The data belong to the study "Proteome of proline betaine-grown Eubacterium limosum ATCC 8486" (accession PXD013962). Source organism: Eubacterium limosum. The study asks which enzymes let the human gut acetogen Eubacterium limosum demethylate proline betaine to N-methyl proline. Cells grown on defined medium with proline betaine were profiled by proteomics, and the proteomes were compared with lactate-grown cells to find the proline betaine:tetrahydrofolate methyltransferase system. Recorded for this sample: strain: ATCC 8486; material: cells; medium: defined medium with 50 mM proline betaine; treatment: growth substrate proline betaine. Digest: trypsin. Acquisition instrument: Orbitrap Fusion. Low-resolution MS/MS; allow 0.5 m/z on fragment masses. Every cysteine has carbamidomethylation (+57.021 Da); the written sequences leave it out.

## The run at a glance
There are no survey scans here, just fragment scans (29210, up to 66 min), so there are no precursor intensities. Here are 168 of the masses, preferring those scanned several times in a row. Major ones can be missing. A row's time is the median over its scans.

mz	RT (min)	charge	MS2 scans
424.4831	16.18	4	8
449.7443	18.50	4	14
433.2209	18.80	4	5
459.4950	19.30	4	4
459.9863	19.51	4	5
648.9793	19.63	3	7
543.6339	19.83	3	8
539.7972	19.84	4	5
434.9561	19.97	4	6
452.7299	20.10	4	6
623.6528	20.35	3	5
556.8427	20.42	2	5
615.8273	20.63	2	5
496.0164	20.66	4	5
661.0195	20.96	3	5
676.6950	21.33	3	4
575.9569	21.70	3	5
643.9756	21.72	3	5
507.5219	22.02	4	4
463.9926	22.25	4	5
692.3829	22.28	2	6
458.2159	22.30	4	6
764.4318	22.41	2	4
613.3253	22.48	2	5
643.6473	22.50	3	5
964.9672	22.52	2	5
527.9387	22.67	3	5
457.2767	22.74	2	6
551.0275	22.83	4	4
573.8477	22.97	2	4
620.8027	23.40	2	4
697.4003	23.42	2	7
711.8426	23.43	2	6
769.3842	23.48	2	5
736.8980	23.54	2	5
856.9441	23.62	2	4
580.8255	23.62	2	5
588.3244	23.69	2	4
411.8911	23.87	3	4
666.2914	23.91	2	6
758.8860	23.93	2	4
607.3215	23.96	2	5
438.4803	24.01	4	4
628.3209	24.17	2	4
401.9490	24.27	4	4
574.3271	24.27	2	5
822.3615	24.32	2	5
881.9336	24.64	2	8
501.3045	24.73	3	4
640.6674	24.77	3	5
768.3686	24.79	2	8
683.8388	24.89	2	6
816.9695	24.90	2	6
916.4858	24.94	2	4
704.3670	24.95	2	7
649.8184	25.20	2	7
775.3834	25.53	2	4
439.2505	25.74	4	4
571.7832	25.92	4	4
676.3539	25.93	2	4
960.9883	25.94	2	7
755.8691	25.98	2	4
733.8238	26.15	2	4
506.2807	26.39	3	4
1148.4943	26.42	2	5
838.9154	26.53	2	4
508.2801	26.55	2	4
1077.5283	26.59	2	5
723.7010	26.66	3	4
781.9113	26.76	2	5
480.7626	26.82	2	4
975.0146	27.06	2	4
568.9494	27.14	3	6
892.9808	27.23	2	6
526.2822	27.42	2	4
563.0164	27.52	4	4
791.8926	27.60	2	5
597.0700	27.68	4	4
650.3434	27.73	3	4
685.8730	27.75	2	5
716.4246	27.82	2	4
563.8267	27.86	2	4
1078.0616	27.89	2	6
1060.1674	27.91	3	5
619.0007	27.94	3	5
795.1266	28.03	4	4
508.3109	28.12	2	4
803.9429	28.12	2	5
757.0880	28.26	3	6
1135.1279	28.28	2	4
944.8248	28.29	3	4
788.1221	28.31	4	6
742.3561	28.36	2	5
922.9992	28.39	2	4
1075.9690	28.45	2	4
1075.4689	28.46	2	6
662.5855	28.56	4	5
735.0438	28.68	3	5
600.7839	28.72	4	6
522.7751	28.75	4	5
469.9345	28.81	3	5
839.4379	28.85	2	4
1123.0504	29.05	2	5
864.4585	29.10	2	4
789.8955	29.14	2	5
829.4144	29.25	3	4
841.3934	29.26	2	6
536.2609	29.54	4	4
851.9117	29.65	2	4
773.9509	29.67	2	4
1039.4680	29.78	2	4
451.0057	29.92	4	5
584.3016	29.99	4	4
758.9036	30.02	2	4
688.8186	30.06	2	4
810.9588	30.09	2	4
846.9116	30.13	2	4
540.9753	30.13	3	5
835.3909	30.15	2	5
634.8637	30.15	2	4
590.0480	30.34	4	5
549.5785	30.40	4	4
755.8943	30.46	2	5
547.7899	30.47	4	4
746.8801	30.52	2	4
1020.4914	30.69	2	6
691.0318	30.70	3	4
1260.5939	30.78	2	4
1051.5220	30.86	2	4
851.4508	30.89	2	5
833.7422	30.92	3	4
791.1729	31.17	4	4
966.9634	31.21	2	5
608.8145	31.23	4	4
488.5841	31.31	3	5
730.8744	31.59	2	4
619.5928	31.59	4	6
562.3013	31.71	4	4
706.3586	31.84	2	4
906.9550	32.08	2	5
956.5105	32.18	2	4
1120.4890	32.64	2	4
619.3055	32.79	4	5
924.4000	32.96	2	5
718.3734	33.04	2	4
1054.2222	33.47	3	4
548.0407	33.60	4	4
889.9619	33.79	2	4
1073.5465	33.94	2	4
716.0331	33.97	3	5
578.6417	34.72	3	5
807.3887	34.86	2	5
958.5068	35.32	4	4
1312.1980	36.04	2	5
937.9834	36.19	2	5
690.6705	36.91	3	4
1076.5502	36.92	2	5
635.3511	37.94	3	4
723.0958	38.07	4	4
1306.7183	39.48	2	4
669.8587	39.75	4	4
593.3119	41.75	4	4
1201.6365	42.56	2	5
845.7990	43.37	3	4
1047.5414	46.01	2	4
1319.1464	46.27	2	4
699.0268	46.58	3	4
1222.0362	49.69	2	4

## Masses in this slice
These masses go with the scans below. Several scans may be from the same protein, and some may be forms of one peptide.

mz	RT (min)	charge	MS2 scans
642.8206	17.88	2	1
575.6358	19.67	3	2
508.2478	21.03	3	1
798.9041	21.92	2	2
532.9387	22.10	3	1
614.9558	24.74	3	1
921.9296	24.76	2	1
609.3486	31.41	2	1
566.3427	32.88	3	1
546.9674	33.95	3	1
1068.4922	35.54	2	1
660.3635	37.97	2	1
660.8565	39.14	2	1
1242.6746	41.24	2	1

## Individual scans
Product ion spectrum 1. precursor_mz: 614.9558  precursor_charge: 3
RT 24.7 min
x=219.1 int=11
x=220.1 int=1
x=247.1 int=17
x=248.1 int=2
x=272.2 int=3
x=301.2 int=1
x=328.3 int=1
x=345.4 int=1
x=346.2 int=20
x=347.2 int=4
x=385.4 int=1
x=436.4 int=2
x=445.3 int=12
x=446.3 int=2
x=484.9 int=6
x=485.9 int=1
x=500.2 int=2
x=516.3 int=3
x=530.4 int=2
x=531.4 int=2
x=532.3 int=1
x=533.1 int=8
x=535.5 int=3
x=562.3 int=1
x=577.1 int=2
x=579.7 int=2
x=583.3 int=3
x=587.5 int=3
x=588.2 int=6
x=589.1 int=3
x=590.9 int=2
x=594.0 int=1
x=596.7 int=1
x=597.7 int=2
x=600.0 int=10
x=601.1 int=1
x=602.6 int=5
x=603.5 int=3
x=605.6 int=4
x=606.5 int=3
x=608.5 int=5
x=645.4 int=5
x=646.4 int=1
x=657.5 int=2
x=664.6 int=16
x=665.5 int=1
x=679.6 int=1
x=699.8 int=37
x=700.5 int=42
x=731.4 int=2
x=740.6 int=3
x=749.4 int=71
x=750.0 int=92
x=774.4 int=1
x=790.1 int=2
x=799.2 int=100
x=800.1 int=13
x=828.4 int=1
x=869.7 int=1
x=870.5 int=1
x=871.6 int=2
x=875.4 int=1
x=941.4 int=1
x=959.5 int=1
Possible identities: {"DMVVAEETHGEDGLGGVK": 0.99}
Peaks accounted for: a2 at 219.1 | b2 at 247.1 | b3 at 346.2 | b4 at 445.3 | b4 M+1 at 446.3 | y10²⁺ at 484.9 | b5 at 516.3 | y16³⁺ at 533.1 | y12²⁺ or b11²⁺ at 600.0 | y13²⁺ at 664.6 | y14²⁺ at 699.8 | y15-H2O²⁺ at 740.6 | y15²⁺ at 749.4 | y16²⁺ at 799.2

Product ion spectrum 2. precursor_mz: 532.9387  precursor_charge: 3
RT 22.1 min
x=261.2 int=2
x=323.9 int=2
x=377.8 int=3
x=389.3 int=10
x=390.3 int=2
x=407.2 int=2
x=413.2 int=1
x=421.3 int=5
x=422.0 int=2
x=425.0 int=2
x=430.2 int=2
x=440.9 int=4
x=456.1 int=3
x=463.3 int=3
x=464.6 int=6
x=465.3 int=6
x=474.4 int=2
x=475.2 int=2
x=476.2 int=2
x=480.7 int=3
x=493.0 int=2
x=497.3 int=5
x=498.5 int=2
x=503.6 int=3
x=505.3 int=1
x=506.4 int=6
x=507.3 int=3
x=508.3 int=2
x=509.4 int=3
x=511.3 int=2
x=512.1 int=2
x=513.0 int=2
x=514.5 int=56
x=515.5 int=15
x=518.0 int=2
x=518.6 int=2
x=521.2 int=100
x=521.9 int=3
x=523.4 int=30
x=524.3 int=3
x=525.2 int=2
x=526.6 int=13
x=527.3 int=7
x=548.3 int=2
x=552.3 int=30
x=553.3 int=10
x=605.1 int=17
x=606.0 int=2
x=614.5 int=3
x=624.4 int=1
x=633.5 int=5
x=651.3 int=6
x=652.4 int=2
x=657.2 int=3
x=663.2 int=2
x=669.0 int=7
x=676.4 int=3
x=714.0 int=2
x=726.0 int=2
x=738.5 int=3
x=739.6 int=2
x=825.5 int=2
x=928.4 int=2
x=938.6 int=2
Possible identities: {"HLIYASSSSVYGANK": 0.99}
Peaks accounted for: y4 at 389.3 | y4 M+1 at 390.3 | b8²⁺ at 430.2 | b10-H2O²⁺ at 514.5 | b10²⁺ at 523.4 | y5 at 552.3 | y5 M+1 at 553.3 | b11²⁺ at 605.1 | y6 at 651.3 | y6 M+1 at 652.4 | b13²⁺ at 669.0 | y7 at 738.5 | y8 at 825.5

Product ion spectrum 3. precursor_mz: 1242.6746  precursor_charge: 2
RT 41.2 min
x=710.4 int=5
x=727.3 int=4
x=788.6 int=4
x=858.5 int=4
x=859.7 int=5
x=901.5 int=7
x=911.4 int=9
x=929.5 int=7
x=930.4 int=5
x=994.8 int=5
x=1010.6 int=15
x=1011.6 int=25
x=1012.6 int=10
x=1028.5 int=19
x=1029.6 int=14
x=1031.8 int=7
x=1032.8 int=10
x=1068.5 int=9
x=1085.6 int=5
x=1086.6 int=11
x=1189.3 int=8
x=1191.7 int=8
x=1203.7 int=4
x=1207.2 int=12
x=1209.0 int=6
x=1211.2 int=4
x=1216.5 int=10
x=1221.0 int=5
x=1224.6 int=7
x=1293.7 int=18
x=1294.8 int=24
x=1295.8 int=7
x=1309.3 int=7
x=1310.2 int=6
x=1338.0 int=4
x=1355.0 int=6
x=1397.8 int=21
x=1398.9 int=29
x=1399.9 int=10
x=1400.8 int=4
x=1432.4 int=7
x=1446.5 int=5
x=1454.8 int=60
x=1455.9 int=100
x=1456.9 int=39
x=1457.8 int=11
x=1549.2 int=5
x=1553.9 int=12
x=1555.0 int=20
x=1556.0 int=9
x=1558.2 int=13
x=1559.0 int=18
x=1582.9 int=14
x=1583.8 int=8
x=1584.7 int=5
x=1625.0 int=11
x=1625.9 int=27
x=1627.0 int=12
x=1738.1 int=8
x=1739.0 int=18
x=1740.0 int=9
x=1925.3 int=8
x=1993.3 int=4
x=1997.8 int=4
Possible identities: {"TEDNVSVLAVGPLTN[+0.9840]IALALQTDK at M+1": 0.60, "TEDNVSVLAVGPLTNIALALQTDK at M+2": 0.30}
Peaks accounted for (first sequence): b7-H2O at 727.3 | y7 at 788.6 | b8 at 858.5 | y8 at 859.7 | a9 at 901.5 | b9-H2O at 911.4 | b9 at 929.5 | b9 M+1 at 930.4 | b10-H2O at 1010.6 | b10-NH3 at 1011.6 | b10-NH3 M+1 at 1012.6 | b10 at 1028.5 | b10 M+1 at 1029.6 | b11-NH3 at 1068.5 | b11 at 1085.6 | y23²⁺ at 1191.7 | y13 at 1398.9 | y13 M+1 at 1399.9 | y14 at 1455.9 | y14 M+1 at 1456.9 | y15 at 1555.0 | y15 M+1 at 1556.0 | b16 at 1625.0 | y16 at 1625.9 | y16 M+1 at 1627.0 | y17 at 1739.0 | y17 M+1 at 1740.0 | y19 at 1925.3 | b20 at 1993.3

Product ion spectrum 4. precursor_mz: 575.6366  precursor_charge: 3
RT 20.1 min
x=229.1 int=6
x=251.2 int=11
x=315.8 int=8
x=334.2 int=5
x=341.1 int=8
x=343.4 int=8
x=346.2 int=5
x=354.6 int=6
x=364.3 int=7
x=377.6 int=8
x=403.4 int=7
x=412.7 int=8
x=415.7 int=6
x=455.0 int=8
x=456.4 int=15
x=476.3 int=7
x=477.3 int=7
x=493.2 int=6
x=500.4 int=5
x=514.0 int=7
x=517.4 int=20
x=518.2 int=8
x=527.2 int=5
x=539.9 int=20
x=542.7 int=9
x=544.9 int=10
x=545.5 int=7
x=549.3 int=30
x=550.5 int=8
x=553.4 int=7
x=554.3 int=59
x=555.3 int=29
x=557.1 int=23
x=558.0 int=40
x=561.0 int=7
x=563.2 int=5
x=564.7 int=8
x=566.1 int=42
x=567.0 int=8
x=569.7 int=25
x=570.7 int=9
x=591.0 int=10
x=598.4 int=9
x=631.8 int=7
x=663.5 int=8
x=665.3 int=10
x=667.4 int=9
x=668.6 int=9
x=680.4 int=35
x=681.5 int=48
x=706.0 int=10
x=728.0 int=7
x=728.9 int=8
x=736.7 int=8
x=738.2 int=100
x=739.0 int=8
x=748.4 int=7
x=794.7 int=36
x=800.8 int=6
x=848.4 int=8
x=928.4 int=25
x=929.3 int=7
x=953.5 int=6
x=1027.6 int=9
Relative to scan 2, the neutral mass is about 128.09 Da heavier. Moved by the same mass: scan 2's y4 to 517.4 (y5 here), y5 to 680.4 (y6 here), y8 to 953.5 (y9 here).
Possible identities: {"HLIYASSSSVYGANKK": 0.99}
Peaks accounted for: b2 at 251.2 | b6²⁺ at 343.4 | b3-H2O at 346.2 | b3 at 364.3 | y9²⁺ at 477.3 | y5-NH3 at 500.4 | y5 at 517.4 | y5 M+1 at 518.2 | y11²⁺ at 564.7 | prec-H2O³⁺ at 569.7 | y12-H2O²⁺ at 591.0 | b5 at 598.4 | b6-H2O at 667.4 | y6 at 680.4 | y13²⁺ at 681.5 | y14-H2O²⁺ at 728.9 | y14²⁺ at 738.2 | y15²⁺ at 794.7 | b9-H2O at 928.4 | b9-H2O M+1 at 929.3 | y9 at 953.5 | b10-H2O at 1027.6

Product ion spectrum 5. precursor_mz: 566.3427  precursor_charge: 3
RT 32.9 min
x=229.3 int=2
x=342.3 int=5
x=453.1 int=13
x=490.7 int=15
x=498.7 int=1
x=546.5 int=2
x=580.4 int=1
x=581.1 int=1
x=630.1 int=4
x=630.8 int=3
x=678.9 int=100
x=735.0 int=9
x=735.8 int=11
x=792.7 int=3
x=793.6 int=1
Possible identities: {"LDIPVYLGATRPLLR": 0.90}
Peaks accounted for: b2 at 229.3 | b3 at 342.3 | y12³⁺ at 453.1 | y13³⁺ or y9-NH3²⁺ at 490.7 | y11²⁺ at 630.1 | y12²⁺ at 678.9 | y13²⁺ at 735.0 | y14²⁺ at 792.7

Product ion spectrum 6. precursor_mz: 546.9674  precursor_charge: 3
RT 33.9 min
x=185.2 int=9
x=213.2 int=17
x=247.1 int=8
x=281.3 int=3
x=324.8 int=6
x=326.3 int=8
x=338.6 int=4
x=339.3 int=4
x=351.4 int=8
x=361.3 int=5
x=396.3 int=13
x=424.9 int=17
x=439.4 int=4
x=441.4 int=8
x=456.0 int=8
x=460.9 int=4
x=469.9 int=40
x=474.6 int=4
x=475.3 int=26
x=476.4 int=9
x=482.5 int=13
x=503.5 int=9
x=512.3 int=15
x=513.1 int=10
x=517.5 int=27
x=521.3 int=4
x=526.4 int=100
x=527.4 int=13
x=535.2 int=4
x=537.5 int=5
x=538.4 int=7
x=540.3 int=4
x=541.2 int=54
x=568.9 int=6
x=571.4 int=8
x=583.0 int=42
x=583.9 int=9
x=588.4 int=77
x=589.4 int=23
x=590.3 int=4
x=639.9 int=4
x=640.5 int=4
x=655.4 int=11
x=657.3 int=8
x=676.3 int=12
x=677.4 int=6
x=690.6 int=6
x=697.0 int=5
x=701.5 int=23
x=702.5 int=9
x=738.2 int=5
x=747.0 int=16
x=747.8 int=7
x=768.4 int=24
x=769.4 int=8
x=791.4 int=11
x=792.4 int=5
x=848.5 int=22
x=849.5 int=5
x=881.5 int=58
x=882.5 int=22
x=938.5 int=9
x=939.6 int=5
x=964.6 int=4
Possible identities: {"YREGAVDFILNTLK": 0.99}
Peaks accounted for: y6²⁺ at 351.4 | y3 at 361.3 | b7²⁺ at 396.3 | y7²⁺ at 424.9 | b8²⁺ at 469.9 | y4 at 475.3 | y4 M+1 at 476.4 | y8²⁺ at 482.5 | b9-H2O²⁺ at 517.5 | b9²⁺ at 526.4 | prec-H2O³⁺ at 541.2 | y5-NH3 at 571.4 | b10²⁺ at 583.0 | y5 at 588.4 | y5 M+1 at 589.4 | b11²⁺ at 639.9 | b6 at 676.3 | b6 M+1 at 677.4 | b12²⁺ at 690.6 | y6 at 701.5 | y6 M+1 at 702.5 | b13²⁺ at 747.0 | b7 at 791.4 | b7 M+1 at 792.4 | y7 at 848.5 | y7 M+1 at 849.5 | b8 at 938.5 | b8 M+1 at 939.6

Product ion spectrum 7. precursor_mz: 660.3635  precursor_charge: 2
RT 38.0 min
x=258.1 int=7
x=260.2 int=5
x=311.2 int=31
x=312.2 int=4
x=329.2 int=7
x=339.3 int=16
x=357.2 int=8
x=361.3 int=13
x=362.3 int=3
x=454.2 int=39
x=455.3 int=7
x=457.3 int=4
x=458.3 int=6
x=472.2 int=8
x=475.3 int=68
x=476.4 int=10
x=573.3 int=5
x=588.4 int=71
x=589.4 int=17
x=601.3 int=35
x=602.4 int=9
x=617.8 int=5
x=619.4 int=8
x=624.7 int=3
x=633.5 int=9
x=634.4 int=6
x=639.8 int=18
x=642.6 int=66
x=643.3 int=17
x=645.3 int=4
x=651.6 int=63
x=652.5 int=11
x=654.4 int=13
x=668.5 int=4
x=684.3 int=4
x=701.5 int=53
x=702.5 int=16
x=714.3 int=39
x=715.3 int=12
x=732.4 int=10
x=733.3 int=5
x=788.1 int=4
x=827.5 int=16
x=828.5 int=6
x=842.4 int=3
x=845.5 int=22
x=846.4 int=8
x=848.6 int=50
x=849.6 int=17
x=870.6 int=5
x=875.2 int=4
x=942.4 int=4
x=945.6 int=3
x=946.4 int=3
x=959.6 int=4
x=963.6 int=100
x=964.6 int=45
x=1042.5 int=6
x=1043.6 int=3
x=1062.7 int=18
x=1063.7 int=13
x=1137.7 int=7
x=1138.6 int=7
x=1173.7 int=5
Compared with scan 6, the neutral mass is about 319.17 Da lighter. The peaks in common include that scan's y3, y4, y5, y6 and y7. Moved by the same mass: scan 6's b6 to 357.2 (b4 here), b7 to 472.2 (b5 here), b8 to 619.4 (b6 here).
Possible identities: {"EGAVDFILNTLK": 0.99}
Peaks accounted for: b3 at 258.1 | y2 at 260.2 | a4 at 329.2 | b4-H2O at 339.3 | b4 at 357.2 | y3 at 361.3 | y3 M+1 at 362.3 | b5-H2O at 454.2 | y4-H2O at 457.3 | y4-NH3 at 458.3 | b5 at 472.2 | y4 at 475.3 | y4 M+1 at 476.4 | y5 at 588.4 | y5 M+1 at 589.4 | b6-H2O at 601.3 | b6-H2O M+1 at 602.4 | b6 at 619.4 | prec-H2O²⁺ at 651.6 | y6 at 701.5 | y6 M+1 at 702.5 | b7-H2O at 714.3 | b7-H2O M+1 at 715.3 | b7 at 732.4 | b7 M+1 at 733.3 | b8-H2O at 827.5 | b8 at 845.5 | b8 M+1 at 846.4 | y7 at 848.6 | y7 M+1 at 849.6 | y8-H2O at 945.6 | b9 at 959.6 | y8 at 963.6 | y8 M+1 at 964.6 | b10-H2O at 1042.5 | y9 at 1062.7 | y9 M+1 at 1063.7

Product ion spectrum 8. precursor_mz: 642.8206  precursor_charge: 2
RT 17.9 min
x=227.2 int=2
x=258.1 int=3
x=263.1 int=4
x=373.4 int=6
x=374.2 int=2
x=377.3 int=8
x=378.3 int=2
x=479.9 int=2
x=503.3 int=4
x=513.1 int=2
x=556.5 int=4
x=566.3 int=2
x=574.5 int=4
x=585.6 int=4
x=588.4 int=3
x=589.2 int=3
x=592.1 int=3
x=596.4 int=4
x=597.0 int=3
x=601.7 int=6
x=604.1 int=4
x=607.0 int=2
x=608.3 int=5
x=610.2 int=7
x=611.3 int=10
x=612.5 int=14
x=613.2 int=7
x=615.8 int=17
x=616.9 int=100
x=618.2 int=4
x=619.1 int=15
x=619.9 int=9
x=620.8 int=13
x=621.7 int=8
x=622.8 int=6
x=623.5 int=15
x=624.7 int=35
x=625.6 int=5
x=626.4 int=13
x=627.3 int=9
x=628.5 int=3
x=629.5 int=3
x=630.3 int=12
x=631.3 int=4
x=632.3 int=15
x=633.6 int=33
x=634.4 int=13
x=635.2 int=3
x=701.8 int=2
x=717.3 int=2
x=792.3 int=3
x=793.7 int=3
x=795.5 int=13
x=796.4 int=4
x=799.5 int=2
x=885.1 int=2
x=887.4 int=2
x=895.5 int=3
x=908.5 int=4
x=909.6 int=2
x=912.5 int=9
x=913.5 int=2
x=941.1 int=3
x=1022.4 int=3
Possible identities: {"VYNIGNNHPEK": 0.98}
Peaks accounted for: b2 at 263.1 | y3 at 373.4 | b3 at 377.3 | b3 M+1 at 378.3 | y5 at 624.7 | y5 M+1 at 625.6 | prec-H2O²⁺ at 633.6 | y7 at 795.5 | y7 M+1 at 796.4 | b8-NH3 at 895.5 | y8 at 908.5 | y8 M+1 at 909.6 | b8 at 912.5 | b8 M+1 at 913.5

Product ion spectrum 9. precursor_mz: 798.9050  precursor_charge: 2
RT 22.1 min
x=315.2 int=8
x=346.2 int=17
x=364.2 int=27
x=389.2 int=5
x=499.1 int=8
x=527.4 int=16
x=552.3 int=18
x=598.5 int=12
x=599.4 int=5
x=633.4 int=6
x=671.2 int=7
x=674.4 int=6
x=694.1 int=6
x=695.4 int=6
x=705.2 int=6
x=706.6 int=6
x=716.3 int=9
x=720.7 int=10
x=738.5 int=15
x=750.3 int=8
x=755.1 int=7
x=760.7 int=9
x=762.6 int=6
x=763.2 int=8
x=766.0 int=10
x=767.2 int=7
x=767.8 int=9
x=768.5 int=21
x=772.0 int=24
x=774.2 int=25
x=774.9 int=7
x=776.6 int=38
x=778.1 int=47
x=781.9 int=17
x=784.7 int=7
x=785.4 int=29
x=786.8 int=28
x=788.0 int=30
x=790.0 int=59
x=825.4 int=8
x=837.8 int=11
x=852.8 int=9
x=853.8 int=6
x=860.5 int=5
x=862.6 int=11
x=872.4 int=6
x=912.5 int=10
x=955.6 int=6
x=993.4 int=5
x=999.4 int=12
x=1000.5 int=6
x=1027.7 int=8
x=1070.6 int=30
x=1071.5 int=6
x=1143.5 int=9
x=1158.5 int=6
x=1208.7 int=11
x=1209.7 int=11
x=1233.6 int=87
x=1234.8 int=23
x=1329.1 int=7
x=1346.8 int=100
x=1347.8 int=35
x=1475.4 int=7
Same neutral mass as scan 2, at another charge and at about the same time. Shared peaks include that scan's y4, y5, y7 and y8.
Possible identities: {"HLIYASSSSVYGANK": 0.99}
Peaks accounted for: y3-NH3 at 315.2 | b3-H2O at 346.2 | b3 at 364.2 | y4 at 389.2 | b4 at 527.4 | y5 at 552.3 | b5 at 598.5 | b5 M+1 at 599.4 | y7 at 738.5 | prec-H2O²⁺ at 790.0 | y8 at 825.4 | y9 at 912.5 | y10 at 999.4 | y10 M+1 at 1000.5 | b10-H2O at 1027.7 | y11 at 1070.6 | y11 M+1 at 1071.5 | b11 at 1208.7 | y12 at 1233.6 | y12 M+1 at 1234.8 | y13 at 1346.8 | y13 M+1 at 1347.8

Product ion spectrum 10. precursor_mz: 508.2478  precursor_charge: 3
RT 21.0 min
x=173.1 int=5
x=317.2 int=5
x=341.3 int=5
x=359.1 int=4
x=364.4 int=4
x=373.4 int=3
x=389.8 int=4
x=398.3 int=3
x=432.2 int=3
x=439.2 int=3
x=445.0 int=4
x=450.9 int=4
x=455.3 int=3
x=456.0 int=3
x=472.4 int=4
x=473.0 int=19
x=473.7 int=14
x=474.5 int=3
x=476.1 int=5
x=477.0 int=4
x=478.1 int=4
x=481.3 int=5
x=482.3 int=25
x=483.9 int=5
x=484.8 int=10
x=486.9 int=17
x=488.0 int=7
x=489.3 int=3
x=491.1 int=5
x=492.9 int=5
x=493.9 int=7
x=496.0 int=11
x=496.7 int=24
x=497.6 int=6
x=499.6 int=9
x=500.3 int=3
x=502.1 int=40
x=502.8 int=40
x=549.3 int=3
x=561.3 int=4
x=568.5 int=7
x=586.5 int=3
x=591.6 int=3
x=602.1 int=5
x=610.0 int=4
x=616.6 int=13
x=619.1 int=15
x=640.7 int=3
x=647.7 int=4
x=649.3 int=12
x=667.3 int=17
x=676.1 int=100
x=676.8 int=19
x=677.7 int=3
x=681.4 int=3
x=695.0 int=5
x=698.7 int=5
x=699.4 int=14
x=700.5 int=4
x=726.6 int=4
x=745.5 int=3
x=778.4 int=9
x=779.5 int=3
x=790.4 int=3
Possible identities: {"ATNTNPGSVSYHFK": 0.40, "other": 0.60}
Peaks accounted for: b2 at 173.1 | y13³⁺ at 484.8 | b5 at 502.1 | y11²⁺ at 619.1 | y12-NH3²⁺ or y12-H2O²⁺ at 667.3 | y12²⁺ at 676.1 | y5 at 681.4

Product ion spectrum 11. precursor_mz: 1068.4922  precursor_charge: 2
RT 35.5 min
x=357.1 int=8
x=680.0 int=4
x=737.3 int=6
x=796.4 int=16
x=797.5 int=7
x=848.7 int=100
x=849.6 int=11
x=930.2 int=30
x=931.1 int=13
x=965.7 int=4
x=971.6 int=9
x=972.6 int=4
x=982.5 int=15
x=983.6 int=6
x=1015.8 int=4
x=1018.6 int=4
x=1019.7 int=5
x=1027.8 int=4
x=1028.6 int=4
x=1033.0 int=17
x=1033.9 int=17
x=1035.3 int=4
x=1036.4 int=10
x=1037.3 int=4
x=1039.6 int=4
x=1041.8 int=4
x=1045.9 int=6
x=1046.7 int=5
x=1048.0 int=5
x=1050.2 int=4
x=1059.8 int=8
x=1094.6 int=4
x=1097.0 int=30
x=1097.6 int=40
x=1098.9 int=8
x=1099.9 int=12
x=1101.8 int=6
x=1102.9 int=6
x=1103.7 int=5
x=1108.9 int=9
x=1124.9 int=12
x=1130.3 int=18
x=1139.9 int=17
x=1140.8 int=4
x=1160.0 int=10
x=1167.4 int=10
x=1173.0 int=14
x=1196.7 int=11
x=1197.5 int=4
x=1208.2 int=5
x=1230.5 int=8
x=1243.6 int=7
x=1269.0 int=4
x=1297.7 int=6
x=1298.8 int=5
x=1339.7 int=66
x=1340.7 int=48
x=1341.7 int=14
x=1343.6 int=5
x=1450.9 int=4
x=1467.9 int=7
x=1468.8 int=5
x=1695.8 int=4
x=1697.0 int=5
Possible identities: no confident match

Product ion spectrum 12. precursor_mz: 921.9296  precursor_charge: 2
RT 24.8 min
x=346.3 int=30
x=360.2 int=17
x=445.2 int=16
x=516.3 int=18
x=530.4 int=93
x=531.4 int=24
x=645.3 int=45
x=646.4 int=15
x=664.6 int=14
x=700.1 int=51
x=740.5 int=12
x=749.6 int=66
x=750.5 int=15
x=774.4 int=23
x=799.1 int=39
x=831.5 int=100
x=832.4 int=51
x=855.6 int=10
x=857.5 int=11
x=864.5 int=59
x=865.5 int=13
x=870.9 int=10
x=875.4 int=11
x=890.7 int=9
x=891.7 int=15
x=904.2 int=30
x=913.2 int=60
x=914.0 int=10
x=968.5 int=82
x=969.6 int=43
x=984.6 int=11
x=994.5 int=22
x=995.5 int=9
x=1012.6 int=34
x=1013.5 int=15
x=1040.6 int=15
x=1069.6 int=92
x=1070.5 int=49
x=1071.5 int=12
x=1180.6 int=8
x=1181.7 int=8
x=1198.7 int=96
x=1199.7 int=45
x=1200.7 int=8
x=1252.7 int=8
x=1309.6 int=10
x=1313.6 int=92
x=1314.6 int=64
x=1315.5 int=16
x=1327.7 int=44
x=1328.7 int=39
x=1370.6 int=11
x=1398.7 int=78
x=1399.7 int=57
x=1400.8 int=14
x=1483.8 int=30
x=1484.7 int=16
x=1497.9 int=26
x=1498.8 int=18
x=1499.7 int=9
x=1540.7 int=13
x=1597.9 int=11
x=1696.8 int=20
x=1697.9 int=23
The same neutral mass as scan 1, at another charge and at about the same time. The peaks in common include scan 1's b3, b4, b5, y13²⁺, y14²⁺, y15²⁺ and y16²⁺.
Possible identities: {"DMVVAEETHGEDGLGGVK": 0.99}
Peaks accounted for: b3 at 346.3 | y4 at 360.2 | b4 at 445.2 | b5 at 516.3 | y6 at 530.4 | y6 M+1 at 531.4 | b6 or y7 at 645.3 | y13²⁺ at 664.6 | y14²⁺ at 700.1 | y15-H2O²⁺ at 740.5 | y15²⁺ at 749.6 | b7 or y8 at 774.4 | y16²⁺ at 799.1 | y9 at 831.5 | y9 M+1 at 832.4 | y17-H2O²⁺ at 855.6 | b8-H2O at 857.5 | y17²⁺ at 864.5 | b8 at 875.4 | prec-H2O²⁺ at 913.2 | y10 at 968.5 | y10 M+1 at 969.6 | a9 at 984.6 | b9-H2O at 994.5 | b9-H2O M+1 at 995.5 | b9 at 1012.6 | b9 M+1 at 1013.5 | y11 at 1069.6 | y11 M+1 at 1070.5 | b11-H2O or y12-H2O at 1180.6 | y12 at 1198.7 | y12 M+1 at 1199.7 | y13-H2O at 1309.6 | b12 at 1313.6 | b12 M+1 at 1314.6 | y13 at 1327.7 | y13 M+1 at 1328.7 | b13 at 1370.6 | y14 at 1398.7 | y14 M+1 at 1399.7 | b14 at 1483.8 | b14 M+1 at 1484.7 | y15 at 1497.9 | y15 M+1 at 1498.8 | b15 at 1540.7 | b16 at 1597.9 | b17 at 1696.8 | b17 M+1 at 1697.9

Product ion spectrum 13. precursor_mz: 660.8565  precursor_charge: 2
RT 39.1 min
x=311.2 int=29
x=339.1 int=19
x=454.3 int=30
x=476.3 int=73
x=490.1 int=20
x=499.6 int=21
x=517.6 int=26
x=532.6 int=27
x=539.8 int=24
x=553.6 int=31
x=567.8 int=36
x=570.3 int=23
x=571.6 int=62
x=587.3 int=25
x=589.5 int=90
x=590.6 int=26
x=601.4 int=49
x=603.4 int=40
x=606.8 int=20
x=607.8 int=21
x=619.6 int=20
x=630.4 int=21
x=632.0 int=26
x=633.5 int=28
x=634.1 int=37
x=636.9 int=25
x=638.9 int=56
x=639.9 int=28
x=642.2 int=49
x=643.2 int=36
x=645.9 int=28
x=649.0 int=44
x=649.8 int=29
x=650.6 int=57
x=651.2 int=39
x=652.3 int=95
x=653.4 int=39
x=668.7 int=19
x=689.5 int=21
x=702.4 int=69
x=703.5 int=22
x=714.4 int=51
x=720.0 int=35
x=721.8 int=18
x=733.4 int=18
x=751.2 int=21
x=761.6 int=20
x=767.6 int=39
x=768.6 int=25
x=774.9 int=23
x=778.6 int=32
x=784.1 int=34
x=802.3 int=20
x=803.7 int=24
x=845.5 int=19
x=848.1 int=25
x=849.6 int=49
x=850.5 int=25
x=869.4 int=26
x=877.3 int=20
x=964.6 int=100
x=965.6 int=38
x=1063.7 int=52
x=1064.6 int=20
Possible identities: {"EGAVDFILN[+0.9840]TLK": 0.95}
Peaks accounted for: b5-H2O at 454.3 | y4 at 476.3 | y9²⁺ at 532.6 | y10²⁺ at 567.8 | y5 at 589.5 | y5 M+1 at 590.6 | prec-H2O²⁺ at 652.3 | y6 at 702.4 | y6 M+1 at 703.5 | b8 at 845.5 | y7 at 849.6 | y7 M+1 at 850.5 | y8 at 964.6 | y8 M+1 at 965.6 | y9 at 1063.7 | y9 M+1 at 1064.6

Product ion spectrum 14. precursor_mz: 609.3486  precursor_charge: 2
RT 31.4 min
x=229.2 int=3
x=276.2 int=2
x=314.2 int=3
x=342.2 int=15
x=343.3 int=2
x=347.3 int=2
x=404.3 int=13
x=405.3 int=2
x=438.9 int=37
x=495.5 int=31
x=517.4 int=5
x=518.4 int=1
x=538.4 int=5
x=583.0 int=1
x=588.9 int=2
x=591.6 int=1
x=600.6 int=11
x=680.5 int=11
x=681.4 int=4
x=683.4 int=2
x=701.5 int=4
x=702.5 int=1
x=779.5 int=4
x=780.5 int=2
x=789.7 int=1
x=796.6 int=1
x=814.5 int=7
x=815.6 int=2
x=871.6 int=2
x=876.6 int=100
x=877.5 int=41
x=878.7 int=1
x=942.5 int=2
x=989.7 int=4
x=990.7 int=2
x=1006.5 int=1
Relative to scan 5, this peptide measures about 479.32 Da lighter. Recurring here: that scan's b2 and b3. Shifted by that mass, divided by the ion's charge: scan 5's y12²⁺ to 438.9 (y8²⁺ here), y13²⁺ to 495.5 (y9²⁺ here).
Possible identities: {"LDIPVYLGATR": 0.99}
Peaks accounted for: b2 at 229.2 | y2 at 276.2 | a3 at 314.2 | b3 at 342.2 | y3 at 347.3 | y4 at 404.3 | y4 M+1 at 405.3 | y8²⁺ at 438.9 | y9²⁺ at 495.5 | y5 at 517.4 | y5 M+1 at 518.4 | b5 at 538.4 | prec-H2O²⁺ at 600.6 | y6 at 680.5 | y6 M+1 at 681.4 | b6-H2O at 683.4 | b6 at 701.5 | b6 M+1 at 702.5 | y7 at 779.5 | y7 M+1 at 780.5 | b7-H2O at 796.6 | b7 at 814.5 | b7 M+1 at 815.6 | b8 at 871.6 | y8 at 876.6 | y8 M+1 at 877.5 | y9 at 989.7 | y9 M+1 at 990.7

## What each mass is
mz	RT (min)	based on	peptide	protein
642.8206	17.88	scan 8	VYNIGNNHPEK	NAD-dependent epimerase (A0AAC9W4L0)
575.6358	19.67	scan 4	HLIYASSSSVYGANKK	NAD-dependent epimerase (A0AAC9W4L0)
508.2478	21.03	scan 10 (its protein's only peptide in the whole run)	ATNTNPGSVSYHFK (only a guess)	TetR family transcriptional regulator (A0AAC9QXI1), if the peptide is right (rests on one peptide)
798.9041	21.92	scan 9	HLIYASSSSVYGANK	NAD-dependent epimerase (A0AAC9W4L0)
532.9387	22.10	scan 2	HLIYASSSSVYGANK	NAD-dependent epimerase (A0AAC9W4L0)
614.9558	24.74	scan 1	DMVVAEETHGEDGLGGVK	Nucleoside hydrolase (A0AAC9QX41)
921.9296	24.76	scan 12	DMVVAEETHGEDGLGGVK	Nucleoside hydrolase (A0AAC9QX41)
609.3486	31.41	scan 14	LDIPVYLGATR	Nucleoside hydrolase (A0AAC9QX41)
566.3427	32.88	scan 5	LDIPVYLGATRPLLR	Nucleoside hydrolase (A0AAC9QX41)
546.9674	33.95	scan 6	YREGAVDFILNTLK	Nucleoside hydrolase (A0AAC9QX41)
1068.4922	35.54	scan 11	no label	-
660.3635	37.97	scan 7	EGAVDFILNTLK	Nucleoside hydrolase (A0AAC9QX41)
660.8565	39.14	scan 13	EGAVDFILN[+0.9840]TLK	Nucleoside hydrolase (A0AAC9QX41)
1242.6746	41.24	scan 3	TEDNVSVLAVGPLTN[+0.9840]IALALQTDK at M+1 (uncertain)	Nucleoside hydrolase (A0AAC9QX41)

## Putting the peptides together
- Scans 1, 3, 5, 6, 7, 12, 13 and 14: 6 peptides of Nucleoside hydrolase (B2M23_17740, A0AAC9QX41). These scans cover residues 60-92 and 101-138 of its 327 residues.
- Scans 2, 4, 8 and 9: 3 peptides of NAD-dependent epimerase (B2M23_18685, A0AAC9W4L0). These scans cover residues 130-145 and 256-266 of its 333 residues.